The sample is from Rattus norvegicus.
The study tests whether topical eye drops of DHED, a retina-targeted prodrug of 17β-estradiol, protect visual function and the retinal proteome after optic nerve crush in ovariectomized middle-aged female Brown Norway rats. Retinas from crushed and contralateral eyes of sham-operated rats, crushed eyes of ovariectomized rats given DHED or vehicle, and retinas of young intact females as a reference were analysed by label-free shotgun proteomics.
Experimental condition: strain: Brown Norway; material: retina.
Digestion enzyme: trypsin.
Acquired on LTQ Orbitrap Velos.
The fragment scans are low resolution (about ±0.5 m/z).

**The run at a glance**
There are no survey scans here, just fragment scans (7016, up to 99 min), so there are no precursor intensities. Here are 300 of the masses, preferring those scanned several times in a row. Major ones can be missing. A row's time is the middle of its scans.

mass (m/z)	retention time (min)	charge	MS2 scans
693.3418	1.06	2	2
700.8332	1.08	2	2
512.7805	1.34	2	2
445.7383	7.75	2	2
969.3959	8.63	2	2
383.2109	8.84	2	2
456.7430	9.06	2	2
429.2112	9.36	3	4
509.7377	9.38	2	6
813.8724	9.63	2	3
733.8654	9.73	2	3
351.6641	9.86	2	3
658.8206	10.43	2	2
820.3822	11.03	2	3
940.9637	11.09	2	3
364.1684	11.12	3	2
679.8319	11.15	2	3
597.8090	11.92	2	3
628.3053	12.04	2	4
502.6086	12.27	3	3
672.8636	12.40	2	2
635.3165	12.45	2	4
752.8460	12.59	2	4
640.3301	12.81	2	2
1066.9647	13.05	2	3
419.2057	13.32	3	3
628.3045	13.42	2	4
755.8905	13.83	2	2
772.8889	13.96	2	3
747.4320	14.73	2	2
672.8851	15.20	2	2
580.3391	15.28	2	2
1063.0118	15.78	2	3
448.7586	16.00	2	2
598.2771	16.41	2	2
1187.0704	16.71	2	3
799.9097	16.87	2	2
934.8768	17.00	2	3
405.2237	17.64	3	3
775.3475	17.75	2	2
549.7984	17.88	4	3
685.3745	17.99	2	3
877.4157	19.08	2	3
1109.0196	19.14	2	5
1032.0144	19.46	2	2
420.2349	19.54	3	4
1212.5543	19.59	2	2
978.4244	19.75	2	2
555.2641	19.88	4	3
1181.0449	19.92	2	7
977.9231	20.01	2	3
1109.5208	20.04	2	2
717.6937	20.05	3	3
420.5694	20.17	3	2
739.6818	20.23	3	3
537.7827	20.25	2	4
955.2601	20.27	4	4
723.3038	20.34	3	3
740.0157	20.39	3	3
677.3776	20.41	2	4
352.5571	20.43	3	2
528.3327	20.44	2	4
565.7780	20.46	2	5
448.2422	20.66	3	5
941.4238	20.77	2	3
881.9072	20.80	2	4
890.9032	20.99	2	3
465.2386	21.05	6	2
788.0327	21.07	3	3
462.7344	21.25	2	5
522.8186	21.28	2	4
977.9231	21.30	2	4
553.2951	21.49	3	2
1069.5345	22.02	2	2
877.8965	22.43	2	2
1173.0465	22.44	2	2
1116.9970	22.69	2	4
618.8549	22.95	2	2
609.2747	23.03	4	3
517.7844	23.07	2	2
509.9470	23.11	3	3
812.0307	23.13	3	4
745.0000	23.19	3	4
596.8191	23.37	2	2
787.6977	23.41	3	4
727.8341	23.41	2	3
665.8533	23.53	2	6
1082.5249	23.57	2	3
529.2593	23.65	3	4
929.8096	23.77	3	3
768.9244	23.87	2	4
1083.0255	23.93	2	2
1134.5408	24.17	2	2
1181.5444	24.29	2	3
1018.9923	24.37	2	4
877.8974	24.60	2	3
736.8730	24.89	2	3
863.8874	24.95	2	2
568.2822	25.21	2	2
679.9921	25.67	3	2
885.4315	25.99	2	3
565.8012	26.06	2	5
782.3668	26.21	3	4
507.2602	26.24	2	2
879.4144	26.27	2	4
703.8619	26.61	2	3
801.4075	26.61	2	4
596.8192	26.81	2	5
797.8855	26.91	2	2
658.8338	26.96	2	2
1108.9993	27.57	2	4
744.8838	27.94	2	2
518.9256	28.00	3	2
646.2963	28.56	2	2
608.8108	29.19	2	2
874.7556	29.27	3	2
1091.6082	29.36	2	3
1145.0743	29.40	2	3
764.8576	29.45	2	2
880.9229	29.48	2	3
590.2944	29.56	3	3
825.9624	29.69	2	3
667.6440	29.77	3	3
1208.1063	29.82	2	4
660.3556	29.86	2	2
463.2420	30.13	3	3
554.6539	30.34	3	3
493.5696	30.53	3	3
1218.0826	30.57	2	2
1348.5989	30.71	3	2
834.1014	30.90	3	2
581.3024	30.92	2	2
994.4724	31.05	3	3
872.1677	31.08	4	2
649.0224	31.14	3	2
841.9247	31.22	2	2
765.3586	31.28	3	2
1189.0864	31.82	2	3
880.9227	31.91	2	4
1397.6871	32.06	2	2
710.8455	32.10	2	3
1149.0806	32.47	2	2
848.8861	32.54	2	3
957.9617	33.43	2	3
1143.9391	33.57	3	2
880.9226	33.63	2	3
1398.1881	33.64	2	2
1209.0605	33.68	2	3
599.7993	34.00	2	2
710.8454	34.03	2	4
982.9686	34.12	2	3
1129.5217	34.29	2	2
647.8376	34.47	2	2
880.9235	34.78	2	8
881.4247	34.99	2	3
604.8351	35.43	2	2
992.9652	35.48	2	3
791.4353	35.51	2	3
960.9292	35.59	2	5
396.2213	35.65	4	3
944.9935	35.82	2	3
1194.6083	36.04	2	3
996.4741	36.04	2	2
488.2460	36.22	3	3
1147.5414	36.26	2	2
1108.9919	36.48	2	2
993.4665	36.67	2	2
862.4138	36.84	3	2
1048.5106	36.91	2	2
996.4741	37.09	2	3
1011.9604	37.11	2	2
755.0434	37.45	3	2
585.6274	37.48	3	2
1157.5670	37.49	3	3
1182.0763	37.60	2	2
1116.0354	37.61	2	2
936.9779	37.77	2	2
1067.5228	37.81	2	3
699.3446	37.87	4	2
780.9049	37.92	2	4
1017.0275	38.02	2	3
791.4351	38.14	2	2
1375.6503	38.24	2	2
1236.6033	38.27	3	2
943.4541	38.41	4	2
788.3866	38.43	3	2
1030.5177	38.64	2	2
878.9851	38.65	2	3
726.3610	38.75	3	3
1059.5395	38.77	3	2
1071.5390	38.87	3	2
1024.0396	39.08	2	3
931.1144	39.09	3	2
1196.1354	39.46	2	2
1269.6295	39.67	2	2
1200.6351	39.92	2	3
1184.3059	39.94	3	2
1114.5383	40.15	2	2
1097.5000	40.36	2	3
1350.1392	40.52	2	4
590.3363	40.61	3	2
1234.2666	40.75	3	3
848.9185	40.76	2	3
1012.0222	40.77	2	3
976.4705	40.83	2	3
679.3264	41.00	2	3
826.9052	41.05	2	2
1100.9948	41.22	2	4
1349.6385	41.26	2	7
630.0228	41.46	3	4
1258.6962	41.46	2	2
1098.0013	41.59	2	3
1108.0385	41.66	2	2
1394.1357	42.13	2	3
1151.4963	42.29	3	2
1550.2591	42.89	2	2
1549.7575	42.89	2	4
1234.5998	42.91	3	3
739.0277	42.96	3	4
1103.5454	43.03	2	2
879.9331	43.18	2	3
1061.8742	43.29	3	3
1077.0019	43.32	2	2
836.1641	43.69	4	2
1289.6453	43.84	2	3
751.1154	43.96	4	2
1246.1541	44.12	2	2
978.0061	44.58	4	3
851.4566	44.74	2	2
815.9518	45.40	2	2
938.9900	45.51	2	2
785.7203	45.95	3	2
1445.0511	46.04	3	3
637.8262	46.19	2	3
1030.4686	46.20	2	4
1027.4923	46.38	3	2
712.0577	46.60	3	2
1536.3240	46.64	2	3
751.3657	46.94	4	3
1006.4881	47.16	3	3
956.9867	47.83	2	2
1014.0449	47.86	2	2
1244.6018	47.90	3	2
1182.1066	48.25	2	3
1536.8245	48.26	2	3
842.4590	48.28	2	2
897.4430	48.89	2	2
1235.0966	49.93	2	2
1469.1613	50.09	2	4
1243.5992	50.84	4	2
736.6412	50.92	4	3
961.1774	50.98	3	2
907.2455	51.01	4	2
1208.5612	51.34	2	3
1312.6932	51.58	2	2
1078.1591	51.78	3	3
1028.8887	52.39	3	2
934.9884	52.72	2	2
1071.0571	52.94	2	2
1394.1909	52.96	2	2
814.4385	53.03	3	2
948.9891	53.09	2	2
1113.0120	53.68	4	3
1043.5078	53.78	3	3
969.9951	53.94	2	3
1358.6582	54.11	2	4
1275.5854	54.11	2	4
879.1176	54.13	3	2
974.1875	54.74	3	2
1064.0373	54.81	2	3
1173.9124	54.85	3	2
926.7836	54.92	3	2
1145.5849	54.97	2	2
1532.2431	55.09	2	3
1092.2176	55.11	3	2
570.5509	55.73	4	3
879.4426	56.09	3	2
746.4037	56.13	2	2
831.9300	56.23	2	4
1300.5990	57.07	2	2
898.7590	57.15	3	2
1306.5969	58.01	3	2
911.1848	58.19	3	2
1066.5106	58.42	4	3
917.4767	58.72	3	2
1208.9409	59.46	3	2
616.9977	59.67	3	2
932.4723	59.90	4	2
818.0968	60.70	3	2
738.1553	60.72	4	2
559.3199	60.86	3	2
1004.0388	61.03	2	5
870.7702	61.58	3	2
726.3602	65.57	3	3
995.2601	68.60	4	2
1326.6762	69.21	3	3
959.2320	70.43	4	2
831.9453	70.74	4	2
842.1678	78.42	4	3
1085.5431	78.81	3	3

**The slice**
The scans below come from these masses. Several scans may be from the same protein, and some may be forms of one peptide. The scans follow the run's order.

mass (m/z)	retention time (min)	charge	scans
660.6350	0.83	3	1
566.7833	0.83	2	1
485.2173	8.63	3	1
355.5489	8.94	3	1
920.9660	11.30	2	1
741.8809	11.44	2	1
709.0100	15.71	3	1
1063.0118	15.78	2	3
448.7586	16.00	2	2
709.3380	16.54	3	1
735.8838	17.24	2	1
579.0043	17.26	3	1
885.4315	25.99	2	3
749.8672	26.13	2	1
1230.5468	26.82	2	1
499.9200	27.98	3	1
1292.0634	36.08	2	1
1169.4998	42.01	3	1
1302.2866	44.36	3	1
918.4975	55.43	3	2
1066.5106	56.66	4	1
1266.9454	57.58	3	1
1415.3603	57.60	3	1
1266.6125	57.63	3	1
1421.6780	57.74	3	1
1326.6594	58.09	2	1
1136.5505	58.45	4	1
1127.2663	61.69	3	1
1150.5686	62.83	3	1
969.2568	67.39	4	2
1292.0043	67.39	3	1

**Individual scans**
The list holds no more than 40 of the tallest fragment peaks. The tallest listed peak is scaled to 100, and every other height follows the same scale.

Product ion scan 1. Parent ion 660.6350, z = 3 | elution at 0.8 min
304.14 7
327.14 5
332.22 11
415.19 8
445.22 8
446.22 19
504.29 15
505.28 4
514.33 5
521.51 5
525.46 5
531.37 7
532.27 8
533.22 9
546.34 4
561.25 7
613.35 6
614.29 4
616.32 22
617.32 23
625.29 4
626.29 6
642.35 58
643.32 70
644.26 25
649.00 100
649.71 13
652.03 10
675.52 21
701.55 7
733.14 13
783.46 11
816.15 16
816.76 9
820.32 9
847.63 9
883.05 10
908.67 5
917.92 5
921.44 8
First choice: QSAGATN(+0.98)GKDKTSGDNDGQK
Posterior probability: 95%
Other candidates: none
Peak annotations: 327.14 -> b4-NH3, 332.22 -> y3, 415.19 -> b5, 525.46 -> y10^2+, 561.25 -> y5, 613.35 -> b7-H2O, 675.52 -> y13^2+, 733.14 -> y14^2+ or y7, 783.46 -> y15^2+, 820.32 -> y8, 847.63 -> y17^2+, 883.05 -> y18^2+, 921.44 -> y9

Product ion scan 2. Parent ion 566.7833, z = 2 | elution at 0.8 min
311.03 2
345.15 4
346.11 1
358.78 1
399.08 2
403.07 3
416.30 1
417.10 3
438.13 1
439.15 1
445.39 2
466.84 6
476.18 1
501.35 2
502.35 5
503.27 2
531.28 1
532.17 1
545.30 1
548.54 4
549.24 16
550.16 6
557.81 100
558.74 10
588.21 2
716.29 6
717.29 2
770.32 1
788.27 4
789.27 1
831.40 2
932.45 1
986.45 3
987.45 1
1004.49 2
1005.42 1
First choice: EATDQSRPTK
Posterior probability: 99%
Other candidates: none
Peak annotations: 345.15 -> y3, 417.10 -> b4, 466.84 -> y8^2+, 502.35 -> y9^2+, 557.81 -> prec-H2O^2+, 588.21 -> y5, 716.29 -> y6, 717.29 -> y6 M+1, 788.27 -> b7, 789.27 -> b7 M+1

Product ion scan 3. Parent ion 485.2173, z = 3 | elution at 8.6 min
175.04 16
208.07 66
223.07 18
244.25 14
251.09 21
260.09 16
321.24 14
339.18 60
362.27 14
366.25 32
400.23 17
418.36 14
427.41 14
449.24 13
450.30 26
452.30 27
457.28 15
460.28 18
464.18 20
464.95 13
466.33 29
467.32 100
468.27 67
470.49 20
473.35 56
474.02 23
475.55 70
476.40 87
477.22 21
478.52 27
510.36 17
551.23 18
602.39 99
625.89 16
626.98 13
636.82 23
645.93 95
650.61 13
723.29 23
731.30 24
First choice: YSGKDGN(+0.98)SC(+57.02)HLSK
Posterior probability: 60%
Other candidates: none
Peak annotations: 223.07 -> a2, 251.09 -> b2, 362.27 -> b7^2+, 366.25 -> y6^2+, 452.30 -> y8^2+, 466.33 -> y4-H2O, 551.23 -> b5, 602.39 -> y11^2+, 645.93 -> y12^2+, 723.29 -> b7, 731.30 -> y6

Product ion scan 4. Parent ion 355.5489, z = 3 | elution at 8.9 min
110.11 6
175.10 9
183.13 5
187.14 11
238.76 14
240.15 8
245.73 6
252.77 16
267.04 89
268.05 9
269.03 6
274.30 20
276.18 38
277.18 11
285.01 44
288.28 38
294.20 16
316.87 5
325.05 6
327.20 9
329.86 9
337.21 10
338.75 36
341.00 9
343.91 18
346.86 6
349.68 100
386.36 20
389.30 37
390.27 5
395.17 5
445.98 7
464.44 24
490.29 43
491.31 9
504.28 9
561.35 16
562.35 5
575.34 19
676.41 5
First choice: HRPLATITR
Posterior probability: 99%
Other candidates: none
Peak annotations: 175.10 -> y1, 245.73 -> y4^2+, 252.77 -> b4^2+, 276.18 -> y2, 288.28 -> b5^2+, 294.20 -> b2, 329.86 -> b6-H2O^2+, 338.75 -> b6^2+, 349.68 -> prec-H2O^3+, 386.36 -> y7^2+ or b7-H2O^2+, 389.30 -> y3, 390.27 -> y3 M+1, 395.17 -> b7^2+, 445.98 -> b8^2+, 464.44 -> y8^2+, 490.29 -> y4, 491.31 -> y4 M+1, 504.28 -> b4, 561.35 -> y5, 562.35 -> y5 M+1, 575.34 -> b5, 676.41 -> b6

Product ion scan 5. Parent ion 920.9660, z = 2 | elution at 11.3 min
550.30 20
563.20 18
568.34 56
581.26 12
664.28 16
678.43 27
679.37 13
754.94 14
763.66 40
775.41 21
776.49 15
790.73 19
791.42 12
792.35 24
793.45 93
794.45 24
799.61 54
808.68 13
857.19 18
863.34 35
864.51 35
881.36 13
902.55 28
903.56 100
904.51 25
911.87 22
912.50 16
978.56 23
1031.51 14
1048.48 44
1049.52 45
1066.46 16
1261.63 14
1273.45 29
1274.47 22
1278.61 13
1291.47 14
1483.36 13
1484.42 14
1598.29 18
First choice: no confident match

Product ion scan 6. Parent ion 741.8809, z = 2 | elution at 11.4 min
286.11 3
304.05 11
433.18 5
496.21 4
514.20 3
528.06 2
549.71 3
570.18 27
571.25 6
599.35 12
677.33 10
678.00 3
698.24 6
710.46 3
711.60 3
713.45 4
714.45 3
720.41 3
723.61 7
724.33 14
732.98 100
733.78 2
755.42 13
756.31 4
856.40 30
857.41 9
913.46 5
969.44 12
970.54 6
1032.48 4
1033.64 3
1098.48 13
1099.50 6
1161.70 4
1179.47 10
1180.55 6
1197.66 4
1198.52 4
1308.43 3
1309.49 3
First choice: EGVVEITGKHEER
Posterior probability: 99%
Other candidates: none
Peak annotations: 304.05 -> y2, 433.18 -> y3, 496.21 -> b5-H2O, 514.20 -> b5, 549.71 -> y9^2+, 570.18 -> y4, 571.25 -> y4 M+1, 599.35 -> y10^2+, 677.33 -> y12^2+, 698.24 -> y5, 732.98 -> prec-H2O^2+, 755.42 -> y6, 756.31 -> y6 M+1, 856.40 -> y7, 857.41 -> y7 M+1, 913.46 -> b9, 969.44 -> y8, 970.54 -> y8 M+1, 1032.48 -> b10-H2O, 1033.64 -> b10-H2O M+1, 1098.48 -> y9, 1099.50 -> y9 M+1, 1179.47 -> b11, 1197.66 -> y10, 1198.52 -> y10 M+1, 1308.43 -> b12, 1309.49 -> b12 M+1

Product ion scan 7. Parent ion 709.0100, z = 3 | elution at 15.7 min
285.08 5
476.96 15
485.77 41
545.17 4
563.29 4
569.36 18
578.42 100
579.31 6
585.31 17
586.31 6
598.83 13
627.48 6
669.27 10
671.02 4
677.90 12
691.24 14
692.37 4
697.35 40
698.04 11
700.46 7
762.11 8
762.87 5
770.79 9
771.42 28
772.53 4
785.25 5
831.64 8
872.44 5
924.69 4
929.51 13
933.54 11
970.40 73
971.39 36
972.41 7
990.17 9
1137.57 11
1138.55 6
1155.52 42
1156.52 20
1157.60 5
First choice: GARPSDSNGQPEGTGEPVELK
Posterior probability: 99%
Other candidates: none
Peak annotations: 285.08 -> b3, 476.96 -> b10-H2O^2+, 485.77 -> b10^2+, 569.36 -> y11-H2O^2+, 578.42 -> y11^2+, 585.31 -> y5, 586.31 -> y5 M+1, 598.83 -> b12^2+, 627.48 -> b13^2+, 669.27 -> b14-NH3^2+ or b14-H2O^2+, 671.02 -> y13^2+, 677.90 -> b14^2+, 697.35 -> b15-H2O^2+ or y6-NH3, 770.79 -> b16^2+, 771.42 -> y7, 772.53 -> y7 M+1, 785.25 -> b8, 929.51 -> y9, 933.54 -> b19^2+, 970.40 -> b10, 971.39 -> b10 M+1, 990.17 -> b20^2+ or y19-H2O^2+, 1137.57 -> y11-H2O, 1155.52 -> y11, 1156.52 -> y11 M+1

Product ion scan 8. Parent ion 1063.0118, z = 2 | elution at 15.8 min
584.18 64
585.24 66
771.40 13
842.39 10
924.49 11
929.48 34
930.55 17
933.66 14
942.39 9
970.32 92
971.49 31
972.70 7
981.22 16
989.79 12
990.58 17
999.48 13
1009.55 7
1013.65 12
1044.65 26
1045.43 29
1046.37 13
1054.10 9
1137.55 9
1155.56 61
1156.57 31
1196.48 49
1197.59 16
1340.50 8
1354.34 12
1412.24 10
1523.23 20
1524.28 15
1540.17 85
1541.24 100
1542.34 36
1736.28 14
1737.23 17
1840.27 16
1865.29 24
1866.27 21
The same neutral mass as scan 7, in a different charge state and at about the same time. Shared peaks include that scan's b10, b19^2+, y5, y7, y9 and y11.
First choice: GARPSDSNGQPEGTGEPVELK
Posterior probability: 99%
Other candidates: none
Peak annotations: 584.18 -> b6, 585.24 -> y5, 771.40 -> y7, 842.39 -> b9, 929.48 -> y9, 930.55 -> y9 M+1, 933.66 -> b19^2+, 942.39 -> a10, 970.32 -> b10, 971.49 -> b10 M+1, 999.48 -> y19^2+, 1054.10 -> prec-H2O^2+, 1137.55 -> y11-H2O, 1155.56 -> y11, 1156.57 -> y11 M+1, 1196.48 -> b12, 1197.59 -> b12 M+1, 1340.50 -> y13, 1354.34 -> b14

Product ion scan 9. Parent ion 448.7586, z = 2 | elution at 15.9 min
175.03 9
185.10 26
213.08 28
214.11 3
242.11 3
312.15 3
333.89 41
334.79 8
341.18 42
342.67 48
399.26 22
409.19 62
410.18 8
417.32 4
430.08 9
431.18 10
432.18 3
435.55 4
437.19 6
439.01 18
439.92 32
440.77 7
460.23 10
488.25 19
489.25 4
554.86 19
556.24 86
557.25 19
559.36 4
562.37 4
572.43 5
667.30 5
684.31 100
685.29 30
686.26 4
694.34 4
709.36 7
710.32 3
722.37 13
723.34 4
First choice: VLQFPHR
Posterior probability: 99%
Other candidates: none
Peak annotations: 175.03 -> y1, 185.10 -> a2, 213.08 -> b2, 312.15 -> y2, 341.18 -> b3, 342.67 -> y5^2+, 399.26 -> y6^2+, 409.19 -> y3, 410.18 -> y3 M+1, 439.92 -> prec-H2O^2+, 460.23 -> a4, 488.25 -> b4, 489.25 -> b4 M+1, 556.24 -> y4, 557.25 -> y4 M+1, 667.30 -> y5-NH3, 684.31 -> y5, 685.29 -> y5 M+1, 694.34 -> a6, 722.37 -> b6, 723.34 -> b6 M+1

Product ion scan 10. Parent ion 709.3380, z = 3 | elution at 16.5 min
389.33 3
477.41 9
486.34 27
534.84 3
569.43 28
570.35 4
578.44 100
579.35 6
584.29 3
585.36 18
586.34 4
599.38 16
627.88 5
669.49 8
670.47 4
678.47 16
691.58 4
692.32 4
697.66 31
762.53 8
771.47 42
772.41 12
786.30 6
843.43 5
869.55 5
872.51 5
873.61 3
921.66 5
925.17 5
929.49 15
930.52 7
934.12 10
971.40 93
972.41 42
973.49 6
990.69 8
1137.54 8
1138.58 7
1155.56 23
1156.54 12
Relative to scan 8, the neutral mass is about 0.98 Da heavier. Shared peaks include that scan's b6, b19^2+, y5, y9 and y11.
First choice: GARPSDSN(+0.98)GQPEGTGEPVELK
Posterior probability: 90%
Other candidates: none
Peak annotations: 389.33 -> y3, 477.41 -> b10-H2O^2+, 486.34 -> b10^2+, 534.84 -> b11^2+, 569.43 -> y11-H2O^2+, 578.44 -> y11^2+, 584.29 -> b6, 585.36 -> y5, 586.34 -> y5 M+1, 599.38 -> b12^2+, 627.88 -> b13^2+, 678.47 -> b14^2+, 697.66 -> b15-H2O^2+, 762.53 -> b16-H2O^2+, 771.47 -> y7 or b16^2+, 786.30 -> b8, 843.43 -> b9, 869.55 -> b18^2+, 872.51 -> y8, 921.66 -> y18^2+, 929.49 -> y9, 930.52 -> y9 M+1, 934.12 -> b19^2+, 971.40 -> b10, 972.41 -> b10 M+1, 990.69 -> b20^2+ or y19-H2O^2+, 1137.54 -> y11-H2O, 1155.56 -> y11, 1156.54 -> y11 M+1

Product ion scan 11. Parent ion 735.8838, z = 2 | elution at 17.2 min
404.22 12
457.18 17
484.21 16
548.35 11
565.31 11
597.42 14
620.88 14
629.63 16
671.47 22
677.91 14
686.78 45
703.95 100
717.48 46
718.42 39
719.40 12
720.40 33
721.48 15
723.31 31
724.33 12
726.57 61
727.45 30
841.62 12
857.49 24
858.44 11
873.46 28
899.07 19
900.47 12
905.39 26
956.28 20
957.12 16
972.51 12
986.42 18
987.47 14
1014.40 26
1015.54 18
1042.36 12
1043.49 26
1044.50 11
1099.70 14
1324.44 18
First choice: none found

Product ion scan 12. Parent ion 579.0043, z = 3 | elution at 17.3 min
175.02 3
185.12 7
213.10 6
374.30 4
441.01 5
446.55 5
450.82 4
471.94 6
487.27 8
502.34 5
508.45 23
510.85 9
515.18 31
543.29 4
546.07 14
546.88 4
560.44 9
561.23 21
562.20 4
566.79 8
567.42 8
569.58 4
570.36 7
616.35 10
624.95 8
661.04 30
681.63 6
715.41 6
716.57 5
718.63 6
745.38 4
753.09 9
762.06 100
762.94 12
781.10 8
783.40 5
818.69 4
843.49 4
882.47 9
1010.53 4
First choice: VLSDHRLAQVELAKR
Posterior probability: 99%
Other candidates: none
Peak annotations: 175.02 -> y1, 185.12 -> a2, 213.10 -> b2, 374.30 -> y3, 487.27 -> y4, 508.45 -> y13^3+, 510.85 -> b9^2+, 515.18 -> b14-H2O^3+, 546.07 -> y14^3+, 560.44 -> b10^2+, 616.35 -> y5, 624.95 -> b11^2+, 661.04 -> y11^2+, 681.63 -> b12^2+, 715.41 -> y6, 718.63 -> y12^2+, 753.09 -> y13-H2O^2+, 762.06 -> y13^2+, 781.10 -> b14^2+, 818.69 -> y14^2+, 843.49 -> y7, 1010.53 -> y9-NH3

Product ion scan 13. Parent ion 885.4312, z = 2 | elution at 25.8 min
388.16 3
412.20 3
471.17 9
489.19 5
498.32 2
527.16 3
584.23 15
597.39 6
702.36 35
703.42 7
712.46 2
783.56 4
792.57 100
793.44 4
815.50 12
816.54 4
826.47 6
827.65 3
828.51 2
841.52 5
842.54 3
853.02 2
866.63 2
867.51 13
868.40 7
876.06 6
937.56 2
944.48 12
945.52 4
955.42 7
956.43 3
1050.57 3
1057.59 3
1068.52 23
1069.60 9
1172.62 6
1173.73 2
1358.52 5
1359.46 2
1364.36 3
First choice: DAPGAGEDIELPQAGTTK
Posterior probability: 99%
Other candidates: none
Peak annotations: 388.16 -> y4-H2O, 412.20 -> b5, 702.36 -> y7, 703.42 -> y7 M+1, 792.57 -> y16^2+, 815.50 -> y8, 816.54 -> y8 M+1, 826.47 -> b9, 827.65 -> b9 M+1, 944.48 -> y9, 945.52 -> y9 M+1, 955.42 -> b10, 956.43 -> b10 M+1, 1050.57 -> b11-H2O, 1057.59 -> y10, 1068.52 -> b11, 1069.60 -> b11 M+1, 1172.62 -> y11, 1173.73 -> y11 M+1

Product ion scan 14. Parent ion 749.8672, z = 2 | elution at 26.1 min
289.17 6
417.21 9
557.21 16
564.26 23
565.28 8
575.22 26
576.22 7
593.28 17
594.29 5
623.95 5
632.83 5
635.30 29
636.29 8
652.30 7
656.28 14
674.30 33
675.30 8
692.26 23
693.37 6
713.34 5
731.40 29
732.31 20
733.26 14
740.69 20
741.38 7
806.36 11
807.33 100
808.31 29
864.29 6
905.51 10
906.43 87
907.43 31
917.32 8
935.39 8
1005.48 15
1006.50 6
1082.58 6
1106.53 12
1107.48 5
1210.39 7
First choice: FSSATVVGN(+0.98)AFQGGR
Posterior probability: 98%
Other candidates: none
Peak annotations: 289.17 -> y3, 417.21 -> y4, 564.26 -> y5, 575.22 -> b6-H2O, 593.28 -> b6, 594.29 -> b6 M+1, 623.95 -> y13-H2O^2+, 632.83 -> y13^2+, 635.30 -> y6, 636.29 -> y6 M+1, 674.30 -> b7-H2O, 675.30 -> b7-H2O M+1, 692.26 -> b7, 693.37 -> b7 M+1, 731.40 -> b8-H2O, 740.69 -> prec-H2O^2+, 807.33 -> y8, 808.31 -> y8 M+1, 864.29 -> b9, 906.43 -> y9, 907.43 -> y9 M+1, 917.32 -> b10-H2O, 935.39 -> b10, 1005.48 -> y10, 1006.50 -> y10 M+1, 1082.58 -> b11, 1106.53 -> y11, 1107.48 -> y11 M+1

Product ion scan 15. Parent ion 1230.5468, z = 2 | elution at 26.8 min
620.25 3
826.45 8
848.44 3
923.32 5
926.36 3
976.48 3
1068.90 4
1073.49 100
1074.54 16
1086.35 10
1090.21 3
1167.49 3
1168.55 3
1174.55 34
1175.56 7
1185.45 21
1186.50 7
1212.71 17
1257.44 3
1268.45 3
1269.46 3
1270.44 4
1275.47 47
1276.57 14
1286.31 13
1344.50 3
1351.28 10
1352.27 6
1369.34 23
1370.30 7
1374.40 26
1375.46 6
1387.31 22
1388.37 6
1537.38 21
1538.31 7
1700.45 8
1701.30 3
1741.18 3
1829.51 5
First choice: MQDQQEYYVTTPGAEVEDTQK
Posterior probability: 99%
Other candidates: none
Peak annotations: 620.25 -> y5, 848.44 -> y7, 923.32 -> b7, 976.48 -> y9, 1073.49 -> y10, 1074.54 -> y10 M+1, 1086.35 -> b8, 1167.49 -> b9-H2O, 1174.55 -> y11, 1175.56 -> y11 M+1, 1185.45 -> b9, 1186.50 -> b9 M+1, 1257.44 -> y12-H2O, 1268.45 -> b10-H2O, 1269.46 -> b10-NH3, 1275.47 -> y12, 1276.57 -> y12 M+1, 1286.31 -> b10, 1369.34 -> b11-H2O, 1374.40 -> y13, 1375.46 -> y13 M+1, 1387.31 -> b11, 1388.37 -> b11 M+1, 1537.38 -> y14, 1538.31 -> y14 M+1, 1700.45 -> y15, 1701.30 -> y15 M+1, 1829.51 -> y16

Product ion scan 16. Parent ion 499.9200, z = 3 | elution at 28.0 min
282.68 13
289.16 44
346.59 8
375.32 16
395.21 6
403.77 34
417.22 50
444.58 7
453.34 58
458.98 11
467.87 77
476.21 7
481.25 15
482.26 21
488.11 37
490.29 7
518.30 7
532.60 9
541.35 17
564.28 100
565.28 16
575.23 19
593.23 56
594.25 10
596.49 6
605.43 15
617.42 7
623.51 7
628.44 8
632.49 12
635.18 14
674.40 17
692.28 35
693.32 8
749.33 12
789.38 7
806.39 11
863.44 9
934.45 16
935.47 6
Relative to scan 14, this peptide measures about 0.98 Da lighter. The peaks in common include scan 14's b6, b7, y3, y4, y5, y6 and y13^2+.
First choice: FSSATVVGNAFQGGR
Posterior probability: 99%
Other candidates: none
Peak annotations: 282.68 -> y5^2+, 289.16 -> y3, 346.59 -> b7^2+, 375.32 -> y7^2+ or b8^2+, 403.77 -> y8^2+, 417.22 -> y4, 453.34 -> y9^2+, 458.98 -> b10-H2O^2+, 467.87 -> b10^2+, 476.21 -> b5-H2O, 541.35 -> b11^2+, 564.28 -> y5, 575.23 -> b6-H2O, 593.23 -> b6, 594.25 -> b6 M+1, 596.49 -> b12-H2O^2+, 605.43 -> b12^2+, 617.42 -> y6-H2O, 623.51 -> y13-H2O^2+, 632.49 -> y13^2+, 635.18 -> y6, 692.28 -> b7, 693.32 -> b7 M+1, 749.33 -> y7 or b8, 789.38 -> y8-NH3, 806.39 -> y8, 863.44 -> b9, 934.45 -> b10, 935.47 -> b10 M+1

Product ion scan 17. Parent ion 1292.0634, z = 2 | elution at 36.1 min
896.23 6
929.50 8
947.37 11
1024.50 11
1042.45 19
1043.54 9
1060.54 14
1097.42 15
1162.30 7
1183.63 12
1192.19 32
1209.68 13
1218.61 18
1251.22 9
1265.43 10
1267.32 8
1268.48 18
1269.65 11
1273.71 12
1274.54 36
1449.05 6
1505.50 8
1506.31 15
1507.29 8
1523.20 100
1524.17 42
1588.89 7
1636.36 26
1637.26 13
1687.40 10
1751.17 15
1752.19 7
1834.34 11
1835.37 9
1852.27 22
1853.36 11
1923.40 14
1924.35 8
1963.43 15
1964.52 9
First choice: SLGDSSLATDLPSAKEDFEEDNNE
Posterior probability: 90%
Other candidates: none
Peak annotations: 896.23 -> y7, 1192.19 -> y22^2+, 1251.22 -> y10-NH3, 1506.31 -> y13-NH3, 1507.29 -> y13-NH3 M+1, 1523.20 -> y13, 1524.17 -> y13 M+1, 1636.36 -> y14, 1637.26 -> y14 M+1, 1687.40 -> b17, 1923.40 -> y17, 1924.35 -> y17 M+1, 1963.43 -> b19, 1964.52 -> b19 M+1

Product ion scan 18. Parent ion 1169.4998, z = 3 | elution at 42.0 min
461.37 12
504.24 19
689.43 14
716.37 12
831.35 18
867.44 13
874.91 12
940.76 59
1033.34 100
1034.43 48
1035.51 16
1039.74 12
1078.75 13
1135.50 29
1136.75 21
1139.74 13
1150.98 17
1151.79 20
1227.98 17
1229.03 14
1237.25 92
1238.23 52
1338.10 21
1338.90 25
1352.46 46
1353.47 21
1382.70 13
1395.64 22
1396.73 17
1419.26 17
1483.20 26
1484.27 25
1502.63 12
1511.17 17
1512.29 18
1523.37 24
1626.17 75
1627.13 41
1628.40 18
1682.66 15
First choice: MRSEPDDSDPFSFDGPEIMGC(+57.02)TGC(+57.02)QIDWKK via the M+1 peak
Posterior probability: 90%
Other candidates: none
Peak annotations: 461.37 -> y3, 504.24 -> b4, 689.43 -> y5, 716.37 -> b6, 831.35 -> b7, 940.76 -> y16^2+, 1033.34 -> b9, 1135.50 -> y9, 1237.25 -> y21^2+, 1338.10 -> y23^2+, 1352.46 -> y11, 1353.47 -> y11 M+1, 1395.64 -> y24^2+, 1523.37 -> b27^2+

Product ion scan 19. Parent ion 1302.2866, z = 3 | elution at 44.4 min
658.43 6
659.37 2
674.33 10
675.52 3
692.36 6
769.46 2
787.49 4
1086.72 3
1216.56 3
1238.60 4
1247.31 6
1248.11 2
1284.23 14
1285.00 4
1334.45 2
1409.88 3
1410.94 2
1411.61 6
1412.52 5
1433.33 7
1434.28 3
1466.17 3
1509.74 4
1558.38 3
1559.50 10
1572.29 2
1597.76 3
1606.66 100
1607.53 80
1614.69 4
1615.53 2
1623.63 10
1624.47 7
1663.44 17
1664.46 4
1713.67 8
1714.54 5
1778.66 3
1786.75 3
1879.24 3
First choice: GYQETLPSYAQVGAQEVEREEQPVEEAVEPEVGEK via the M+1 peak
Posterior probability: 90%
Other candidates: none
Peak annotations: 658.43 -> y6, 659.37 -> y6 M+1, 674.33 -> b6-H2O, 675.52 -> b6-H2O M+1, 692.36 -> b6, 769.46 -> y7-H2O, 787.49 -> y7, 1086.72 -> y10, 1238.60 -> b11, 1284.23 -> y23^2+, 1409.88 -> b25^2+, 1411.61 -> y13, 1412.52 -> y13 M+1, 1433.33 -> y26^2+, 1509.74 -> b27^2+, 1558.38 -> y28^2+, 1559.50 -> b28^2+, 1606.66 -> y29^2+, 1623.63 -> b29^2+, 1663.44 -> y30^2+ or b30-H2O^2+, 1713.67 -> y31^2+, 1778.66 -> y32^2+

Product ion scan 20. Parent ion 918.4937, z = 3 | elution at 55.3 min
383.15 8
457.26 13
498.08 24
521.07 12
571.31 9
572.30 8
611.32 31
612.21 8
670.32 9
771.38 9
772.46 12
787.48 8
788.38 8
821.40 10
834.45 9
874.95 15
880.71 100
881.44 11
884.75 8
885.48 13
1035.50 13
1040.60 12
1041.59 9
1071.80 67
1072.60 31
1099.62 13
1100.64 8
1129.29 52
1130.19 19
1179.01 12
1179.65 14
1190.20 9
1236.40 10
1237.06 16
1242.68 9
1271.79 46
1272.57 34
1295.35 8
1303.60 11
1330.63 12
First choice: no confident match

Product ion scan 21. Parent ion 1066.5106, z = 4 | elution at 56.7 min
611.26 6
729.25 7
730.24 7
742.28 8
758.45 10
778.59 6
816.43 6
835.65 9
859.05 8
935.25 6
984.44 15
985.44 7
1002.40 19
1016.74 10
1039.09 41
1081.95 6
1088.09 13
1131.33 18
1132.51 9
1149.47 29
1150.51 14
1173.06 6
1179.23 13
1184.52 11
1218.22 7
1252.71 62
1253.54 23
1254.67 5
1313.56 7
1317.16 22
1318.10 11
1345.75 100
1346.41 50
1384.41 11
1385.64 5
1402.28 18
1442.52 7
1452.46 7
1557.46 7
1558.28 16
First choice: WGQEEVSSVFPLTLGEPFEVEVSADTEHFHIYAQEQK
Posterior probability: 90%
Other candidates: none
Peak annotations: 729.25 -> b6, 816.43 -> b7, 835.65 -> y21^3+, 859.05 -> y14^2+, 935.25 -> y24^3+, 984.44 -> b9-H2O, 1002.40 -> b9, 1016.74 -> y17^2+ or y8, 1039.09 -> y27^3+, 1088.09 -> y28^3+, 1131.33 -> b10-H2O, 1132.51 -> b10-H2O M+1, 1149.47 -> b10, 1150.51 -> b10 M+1, 1179.23 -> y31^3+, 1252.71 -> y21^2+, 1317.16 -> y22^2+, 1345.75 -> y23^2+, 1402.28 -> y24^2+, 1442.52 -> b13-H2O, 1452.46 -> y25^2+

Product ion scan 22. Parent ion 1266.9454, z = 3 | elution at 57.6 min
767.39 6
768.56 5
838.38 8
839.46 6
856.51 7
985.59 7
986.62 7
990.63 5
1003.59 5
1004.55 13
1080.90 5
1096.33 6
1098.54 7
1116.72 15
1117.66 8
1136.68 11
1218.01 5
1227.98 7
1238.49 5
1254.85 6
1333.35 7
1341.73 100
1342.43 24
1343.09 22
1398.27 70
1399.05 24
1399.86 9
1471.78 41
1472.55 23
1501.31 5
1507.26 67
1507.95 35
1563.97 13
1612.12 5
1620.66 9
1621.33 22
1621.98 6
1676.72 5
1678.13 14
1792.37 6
First choice: TLTEINIAFLPYESQVYSLDSADSFQSFYSPHK via the M+1 peak
Posterior probability: 90%
Other candidates: none
Peak annotations: 767.39 -> b7-H2O, 838.38 -> b8-H2O, 856.51 -> b8, 985.59 -> b9-H2O, 986.62 -> b9-NH3, 1003.59 -> b9, 1098.54 -> b10-H2O, 1116.72 -> b10, 1117.66 -> b10 M+1, 1341.73 -> y23^2+, 1398.27 -> y24^2+, 1471.78 -> y25^2+, 1507.26 -> y26^2+, 1563.97 -> y27^2+, 1620.66 -> y28^2+, 1792.37 -> y31^2+

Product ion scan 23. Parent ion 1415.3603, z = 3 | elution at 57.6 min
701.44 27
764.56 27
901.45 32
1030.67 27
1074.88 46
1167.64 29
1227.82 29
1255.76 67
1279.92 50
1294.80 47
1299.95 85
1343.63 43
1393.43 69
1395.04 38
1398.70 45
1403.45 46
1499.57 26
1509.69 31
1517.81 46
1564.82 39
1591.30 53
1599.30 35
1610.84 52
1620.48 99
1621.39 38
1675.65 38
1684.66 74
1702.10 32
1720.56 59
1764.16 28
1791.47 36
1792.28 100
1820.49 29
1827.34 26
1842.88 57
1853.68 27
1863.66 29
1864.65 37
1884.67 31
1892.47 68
First choice: SEEITTGSAWFSFLESHNKLDKDNLSYIEHIFEISR via the M+1 peak
Posterior probability: 90%
Other candidates: none
Peak annotations: 764.56 -> y6, 901.45 -> y7, 1030.67 -> y8, 1167.64 -> y19^2+, 1279.92 -> y21^2+, 1393.43 -> y11, 1517.81 -> y25^2+, 1591.30 -> y26^2+, 1684.66 -> y27^2+, 1792.28 -> y30^2+, 1842.88 -> y31^2+, 1863.66 -> y15, 1864.65 -> y15 M+1

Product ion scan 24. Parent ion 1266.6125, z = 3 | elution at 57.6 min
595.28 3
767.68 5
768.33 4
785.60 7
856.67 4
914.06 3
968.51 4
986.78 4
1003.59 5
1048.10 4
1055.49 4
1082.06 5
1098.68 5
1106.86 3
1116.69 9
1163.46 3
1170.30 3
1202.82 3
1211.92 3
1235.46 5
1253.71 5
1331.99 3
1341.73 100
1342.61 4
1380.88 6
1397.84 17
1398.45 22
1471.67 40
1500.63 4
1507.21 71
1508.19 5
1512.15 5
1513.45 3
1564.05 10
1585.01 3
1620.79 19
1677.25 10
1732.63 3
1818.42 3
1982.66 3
First choice: TLTEINIAFLPYESQVYSLDSADSFQSFYSPHK
Posterior probability: 90%
Other candidates: none
Peak annotations: 768.33 -> b7-NH3, 785.60 -> b7, 1003.59 -> b9, 1098.68 -> b10-H2O, 1116.69 -> b10, 1202.82 -> y21-H2O^2+, 1211.92 -> y21^2+, 1341.73 -> y23^2+, 1398.45 -> y24^2+, 1471.67 -> y25^2+, 1500.63 -> y13, 1507.21 -> y26^2+, 1564.05 -> y27^2+, 1620.79 -> y28^2+, 1677.25 -> y29^2+

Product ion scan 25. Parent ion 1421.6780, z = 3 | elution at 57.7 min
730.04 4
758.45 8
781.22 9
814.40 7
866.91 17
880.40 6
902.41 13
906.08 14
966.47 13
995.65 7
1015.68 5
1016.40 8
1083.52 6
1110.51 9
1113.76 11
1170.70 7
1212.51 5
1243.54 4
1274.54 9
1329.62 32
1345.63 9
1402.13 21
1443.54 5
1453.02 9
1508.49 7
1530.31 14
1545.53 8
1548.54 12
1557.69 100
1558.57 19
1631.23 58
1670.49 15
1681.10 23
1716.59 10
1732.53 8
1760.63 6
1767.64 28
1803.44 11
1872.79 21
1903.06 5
First choice: WGQEEVSSVFPLTLGEPFEVEVSADTEHFHIYAQEQK
Posterior probability: 90%
Other candidates: none
Peak annotations: 880.40 -> b16^2+, 902.41 -> y15^2+, 1016.40 -> y8, 1243.54 -> y21-H2O^2+, 1274.54 -> b23^2+, 1345.63 -> y23^2+, 1402.13 -> y24^2+, 1453.02 -> y25^2+, 1530.31 -> y12, 1545.53 -> a14, 1548.54 -> y27-H2O^2+, 1557.69 -> y27^2+, 1631.23 -> y28^2+, 1681.10 -> y29^2+, 1716.59 -> y14, 1767.64 -> y31^2+, 1803.44 -> y15, 1872.79 -> y33-H2O^2+

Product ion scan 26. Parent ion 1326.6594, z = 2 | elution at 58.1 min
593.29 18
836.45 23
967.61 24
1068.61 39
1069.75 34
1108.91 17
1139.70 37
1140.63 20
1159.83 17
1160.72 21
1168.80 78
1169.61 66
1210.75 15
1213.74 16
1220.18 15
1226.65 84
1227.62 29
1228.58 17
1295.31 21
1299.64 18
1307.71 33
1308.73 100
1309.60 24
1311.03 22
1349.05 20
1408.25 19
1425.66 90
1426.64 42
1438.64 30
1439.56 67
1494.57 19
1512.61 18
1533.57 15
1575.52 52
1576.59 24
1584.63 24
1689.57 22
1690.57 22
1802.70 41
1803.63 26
First choice: LTTPTYGDLN(+0.98)HLVSATM(+15.99)SGVTTSLR
Posterior probability: 35%
Other candidates: none
Peak annotations: 967.61 -> y9, 1068.61 -> y10, 1069.75 -> y10 M+1, 1139.70 -> y11 or b22^2+, 1168.80 -> y22^2+, 1210.75 -> y23-H2O^2+, 1226.65 -> y12, 1227.62 -> y12 M+1, 1299.64 -> a12, 1438.64 -> y14, 1575.52 -> y15, 1576.59 -> y15 M+1, 1584.63 -> b15

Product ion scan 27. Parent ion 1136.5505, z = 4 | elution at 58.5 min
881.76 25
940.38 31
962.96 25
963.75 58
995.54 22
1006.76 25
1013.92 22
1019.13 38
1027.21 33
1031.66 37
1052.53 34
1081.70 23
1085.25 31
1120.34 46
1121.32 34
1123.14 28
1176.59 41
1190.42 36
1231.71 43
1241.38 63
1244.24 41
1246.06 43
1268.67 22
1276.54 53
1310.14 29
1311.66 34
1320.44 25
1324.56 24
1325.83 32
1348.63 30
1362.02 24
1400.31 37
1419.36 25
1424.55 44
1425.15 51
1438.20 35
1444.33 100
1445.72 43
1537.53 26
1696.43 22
First choice: VIDFHYPN(+0.98)ELLQEYNWELADQPQNLEEILTHC(+57.02)QTTLK
Posterior probability: 30%
Other candidates: VIDFHYPNELLQEYN(+0.98)WELADQPQNLEEILTHC(+57.02)QTTLK, 20%; VIDFHYPNELLQ(+0.98)EYNWELADQPQNLEEILTHC(+57.02)QTTLK, 20%
Localization is not certain.
Peak annotations (best match): 881.76 -> b14^2+, 962.96 -> y16^2+, 1027.21 -> y17^2+, 1120.34 -> y19^2+, 1176.59 -> y20^2+, 1241.38 -> y21^2+, 1246.06 -> b20^2+, 1310.14 -> b21^2+, 1311.66 -> y32^3+, 1324.56 -> b11-H2O, 1537.53 -> y25^2+

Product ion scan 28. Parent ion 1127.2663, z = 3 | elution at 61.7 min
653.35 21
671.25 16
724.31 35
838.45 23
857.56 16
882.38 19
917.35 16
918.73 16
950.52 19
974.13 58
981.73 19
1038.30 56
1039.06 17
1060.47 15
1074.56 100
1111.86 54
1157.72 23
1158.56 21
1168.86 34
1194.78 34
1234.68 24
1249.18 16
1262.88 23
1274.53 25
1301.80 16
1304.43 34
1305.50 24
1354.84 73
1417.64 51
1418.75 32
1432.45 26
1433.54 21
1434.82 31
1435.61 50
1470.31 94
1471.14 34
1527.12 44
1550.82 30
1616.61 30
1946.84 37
First choice: no peptide assigned

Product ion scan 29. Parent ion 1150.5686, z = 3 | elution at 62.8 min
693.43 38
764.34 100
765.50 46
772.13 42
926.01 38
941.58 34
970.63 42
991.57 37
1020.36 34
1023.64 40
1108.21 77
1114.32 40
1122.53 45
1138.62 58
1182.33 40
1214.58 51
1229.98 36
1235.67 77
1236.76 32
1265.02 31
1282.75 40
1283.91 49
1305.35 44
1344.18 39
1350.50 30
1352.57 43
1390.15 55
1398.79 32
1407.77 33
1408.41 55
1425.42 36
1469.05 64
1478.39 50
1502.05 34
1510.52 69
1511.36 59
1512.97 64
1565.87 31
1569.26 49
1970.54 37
First choice: EALLSSAVDHGSDEVKFWQDLMNIAGTTLSSK
Posterior probability: 99%
Other candidates: none
Peak annotations: 693.43 -> y7, 764.34 -> y8, 765.50 -> y8 M+1, 970.63 -> y17^2+, 991.57 -> y10, 1020.36 -> y18^2+, 1023.64 -> b10, 1108.21 -> b20^2+, 1122.53 -> y11, 1214.58 -> y22^2+, 1229.98 -> b22^2+, 1235.67 -> y12, 1236.76 -> y12 M+1, 1282.75 -> y23^2+, 1350.50 -> y13, 1390.15 -> y25^2+, 1407.77 -> b26^2+, 1425.42 -> y26^2+, 1469.05 -> y27^2+, 1510.52 -> b15, 1511.36 -> b15 M+1, 1569.26 -> y29^2+

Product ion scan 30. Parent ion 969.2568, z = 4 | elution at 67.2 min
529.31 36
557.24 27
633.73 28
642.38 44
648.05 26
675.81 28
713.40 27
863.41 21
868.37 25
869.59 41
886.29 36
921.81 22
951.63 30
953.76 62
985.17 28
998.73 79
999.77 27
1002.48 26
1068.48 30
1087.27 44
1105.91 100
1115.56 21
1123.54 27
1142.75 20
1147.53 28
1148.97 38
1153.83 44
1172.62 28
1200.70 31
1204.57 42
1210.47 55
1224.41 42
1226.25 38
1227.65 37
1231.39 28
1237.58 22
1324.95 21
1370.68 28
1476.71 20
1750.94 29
First choice: VFDKYMTISGFQIEETIDRETSGNLENLLLAVVK via the M+1 peak
Posterior probability: 85%
Other candidates: none
Peak annotations: 529.31 -> y5, 642.38 -> y6, 868.37 -> b7-NH3, 869.59 -> y8, 921.81 -> b24^3+, 998.73 -> y9, 999.77 -> y9 M+1, 1002.48 -> b17^2+ or b26^3+, 1068.48 -> b9-NH3 or y29-H2O^3+, 1115.56 -> b29^3+, 1142.75 -> b10, 1172.62 -> y21^2+, 1324.95 -> b23^2+

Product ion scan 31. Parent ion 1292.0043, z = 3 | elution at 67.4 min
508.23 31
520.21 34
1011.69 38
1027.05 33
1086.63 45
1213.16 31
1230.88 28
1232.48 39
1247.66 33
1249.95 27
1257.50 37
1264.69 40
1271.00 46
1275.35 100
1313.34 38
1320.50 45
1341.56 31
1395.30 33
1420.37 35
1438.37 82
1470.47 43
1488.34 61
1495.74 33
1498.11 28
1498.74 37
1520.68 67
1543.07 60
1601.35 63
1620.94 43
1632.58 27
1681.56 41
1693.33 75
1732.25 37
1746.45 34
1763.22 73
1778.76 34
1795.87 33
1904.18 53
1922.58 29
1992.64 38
First choice: unknown

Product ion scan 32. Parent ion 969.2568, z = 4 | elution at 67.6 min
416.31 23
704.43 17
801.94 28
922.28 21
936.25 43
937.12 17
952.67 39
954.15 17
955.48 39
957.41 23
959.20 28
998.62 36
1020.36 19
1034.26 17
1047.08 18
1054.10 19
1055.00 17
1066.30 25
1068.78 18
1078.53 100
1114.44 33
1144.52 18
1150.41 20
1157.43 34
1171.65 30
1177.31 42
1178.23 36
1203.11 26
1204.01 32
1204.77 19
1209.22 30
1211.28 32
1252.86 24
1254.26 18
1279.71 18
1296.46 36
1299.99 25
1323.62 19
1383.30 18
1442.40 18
First choice: VFDKYMTISGFQIEETIDRETSGNLENLLLAVVK via the M+1 peak
Posterior probability: 85%
Other candidates: none
Peak annotations: 416.31 -> y4, 801.94 -> b20^3+, 936.25 -> y17^2+, 959.20 -> y26^3+ or b25^3+, 998.62 -> y9 or b8, 1034.26 -> y19-H2O^2+ or b27-H2O^3+, 1177.31 -> b31^3+, 1252.86 -> b21^2+, 1296.46 -> b22^2+

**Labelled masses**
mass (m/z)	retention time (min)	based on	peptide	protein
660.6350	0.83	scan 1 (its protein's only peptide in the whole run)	QSAGATN(+0.98)GKDKTSGDNDGQK	Pcp4 (rests on one peptide)
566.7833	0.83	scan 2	EATDQSRPTK	Erich5
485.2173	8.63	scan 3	YSGKDGN(+0.98)SC(+57.02)HLSK (uncertain)	S100a11, if the peptide is right
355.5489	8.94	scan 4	HRPLATITR	Grifin
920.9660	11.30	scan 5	not assigned	-
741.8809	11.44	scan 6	EGVVEITGKHEER	Hspb1
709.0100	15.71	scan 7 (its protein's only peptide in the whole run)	GARPSDSNGQPEGTGEPVELK	Mip (rests on one peptide)
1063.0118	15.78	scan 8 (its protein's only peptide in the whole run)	GARPSDSNGQPEGTGEPVELK	Mip (rests on one peptide)
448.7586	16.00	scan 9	VLQFPHR	Grifin
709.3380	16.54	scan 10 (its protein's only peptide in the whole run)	GARPSDSN(+0.98)GQPEGTGEPVELK	Mip (rests on one peptide)
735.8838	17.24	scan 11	not assigned	-
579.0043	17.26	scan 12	VLSDHRLAQVELAKR	a variant or close relative of Grifin
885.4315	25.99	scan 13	DAPGAGEDIELPQAGTTK	Erich5
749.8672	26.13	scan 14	FSSATVVGN(+0.98)AFQGGR	Grifin
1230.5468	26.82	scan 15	MQDQQEYYVTTPGAEVEDTQK	Ank2
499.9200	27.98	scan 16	FSSATVVGNAFQGGR	Grifin
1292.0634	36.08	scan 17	SLGDSSLATDLPSAKEDFEEDNNE	a variant or close relative of Ank2
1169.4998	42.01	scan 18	MRSEPDDSDPFSFDGPEIMGC(+57.02)TGC(+57.02)QIDWKK via the M+1 peak	Nap1l1
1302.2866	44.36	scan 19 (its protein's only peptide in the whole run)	GYQETLPSYAQVGAQEVEREEQPVEEAVEPEVGEK via the M+1 peak	Gja8 (rests on one peptide)
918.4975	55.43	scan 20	not assigned	-
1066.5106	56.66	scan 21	WGQEEVSSVFPLTLGEPFEVEVSADTEHFHIYAQEQK	Grifin
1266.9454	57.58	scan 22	TLTEINIAFLPYESQVYSLDSADSFQSFYSPHK via the M+1 peak	Stxbp1
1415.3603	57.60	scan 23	SEEITTGSAWFSFLESHNKLDKDNLSYIEHIFEISR via the M+1 peak	Pea15
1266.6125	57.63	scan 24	TLTEINIAFLPYESQVYSLDSADSFQSFYSPHK	Stxbp1
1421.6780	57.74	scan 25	WGQEEVSSVFPLTLGEPFEVEVSADTEHFHIYAQEQK	Grifin
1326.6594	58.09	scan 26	LTTPTYGDLN(+0.98)HLVSATM(+15.99)SGVTTSLR (only a guess)	Tubb6, if the peptide is right
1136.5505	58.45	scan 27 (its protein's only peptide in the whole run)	VIDFHYPN(+0.98)ELLQEYNWELADQPQNLEEILTHC(+57.02)QTTLK (only a guess)	Gad2, if the peptide is right (rests on one peptide)
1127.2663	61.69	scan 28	not assigned	-
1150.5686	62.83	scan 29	EALLSSAVDHGSDEVKFWQDLMNIAGTTLSSK	Cct2
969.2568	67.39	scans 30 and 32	VFDKYMTISGFQIEETIDRETSGNLENLLLAVVK via the M+1 peak	Anxa5
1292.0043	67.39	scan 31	not assigned	-

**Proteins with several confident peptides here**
- Scans 2 and 13: 2 peptides of Glutamate-rich 5 (Erich5, F1M6T7). These scans cover residues 107-116 and 173-190 of its 380 residues.
- Scans 4, 9, 12, 14, 16, 21 and 25: 5 peptides of Grifin (Grifin, O88644) or of its close relatives.
- Scans 15 and 17: 2 peptides of Ankyrin 2 (Ank2, F1M5N3) or of its close relatives.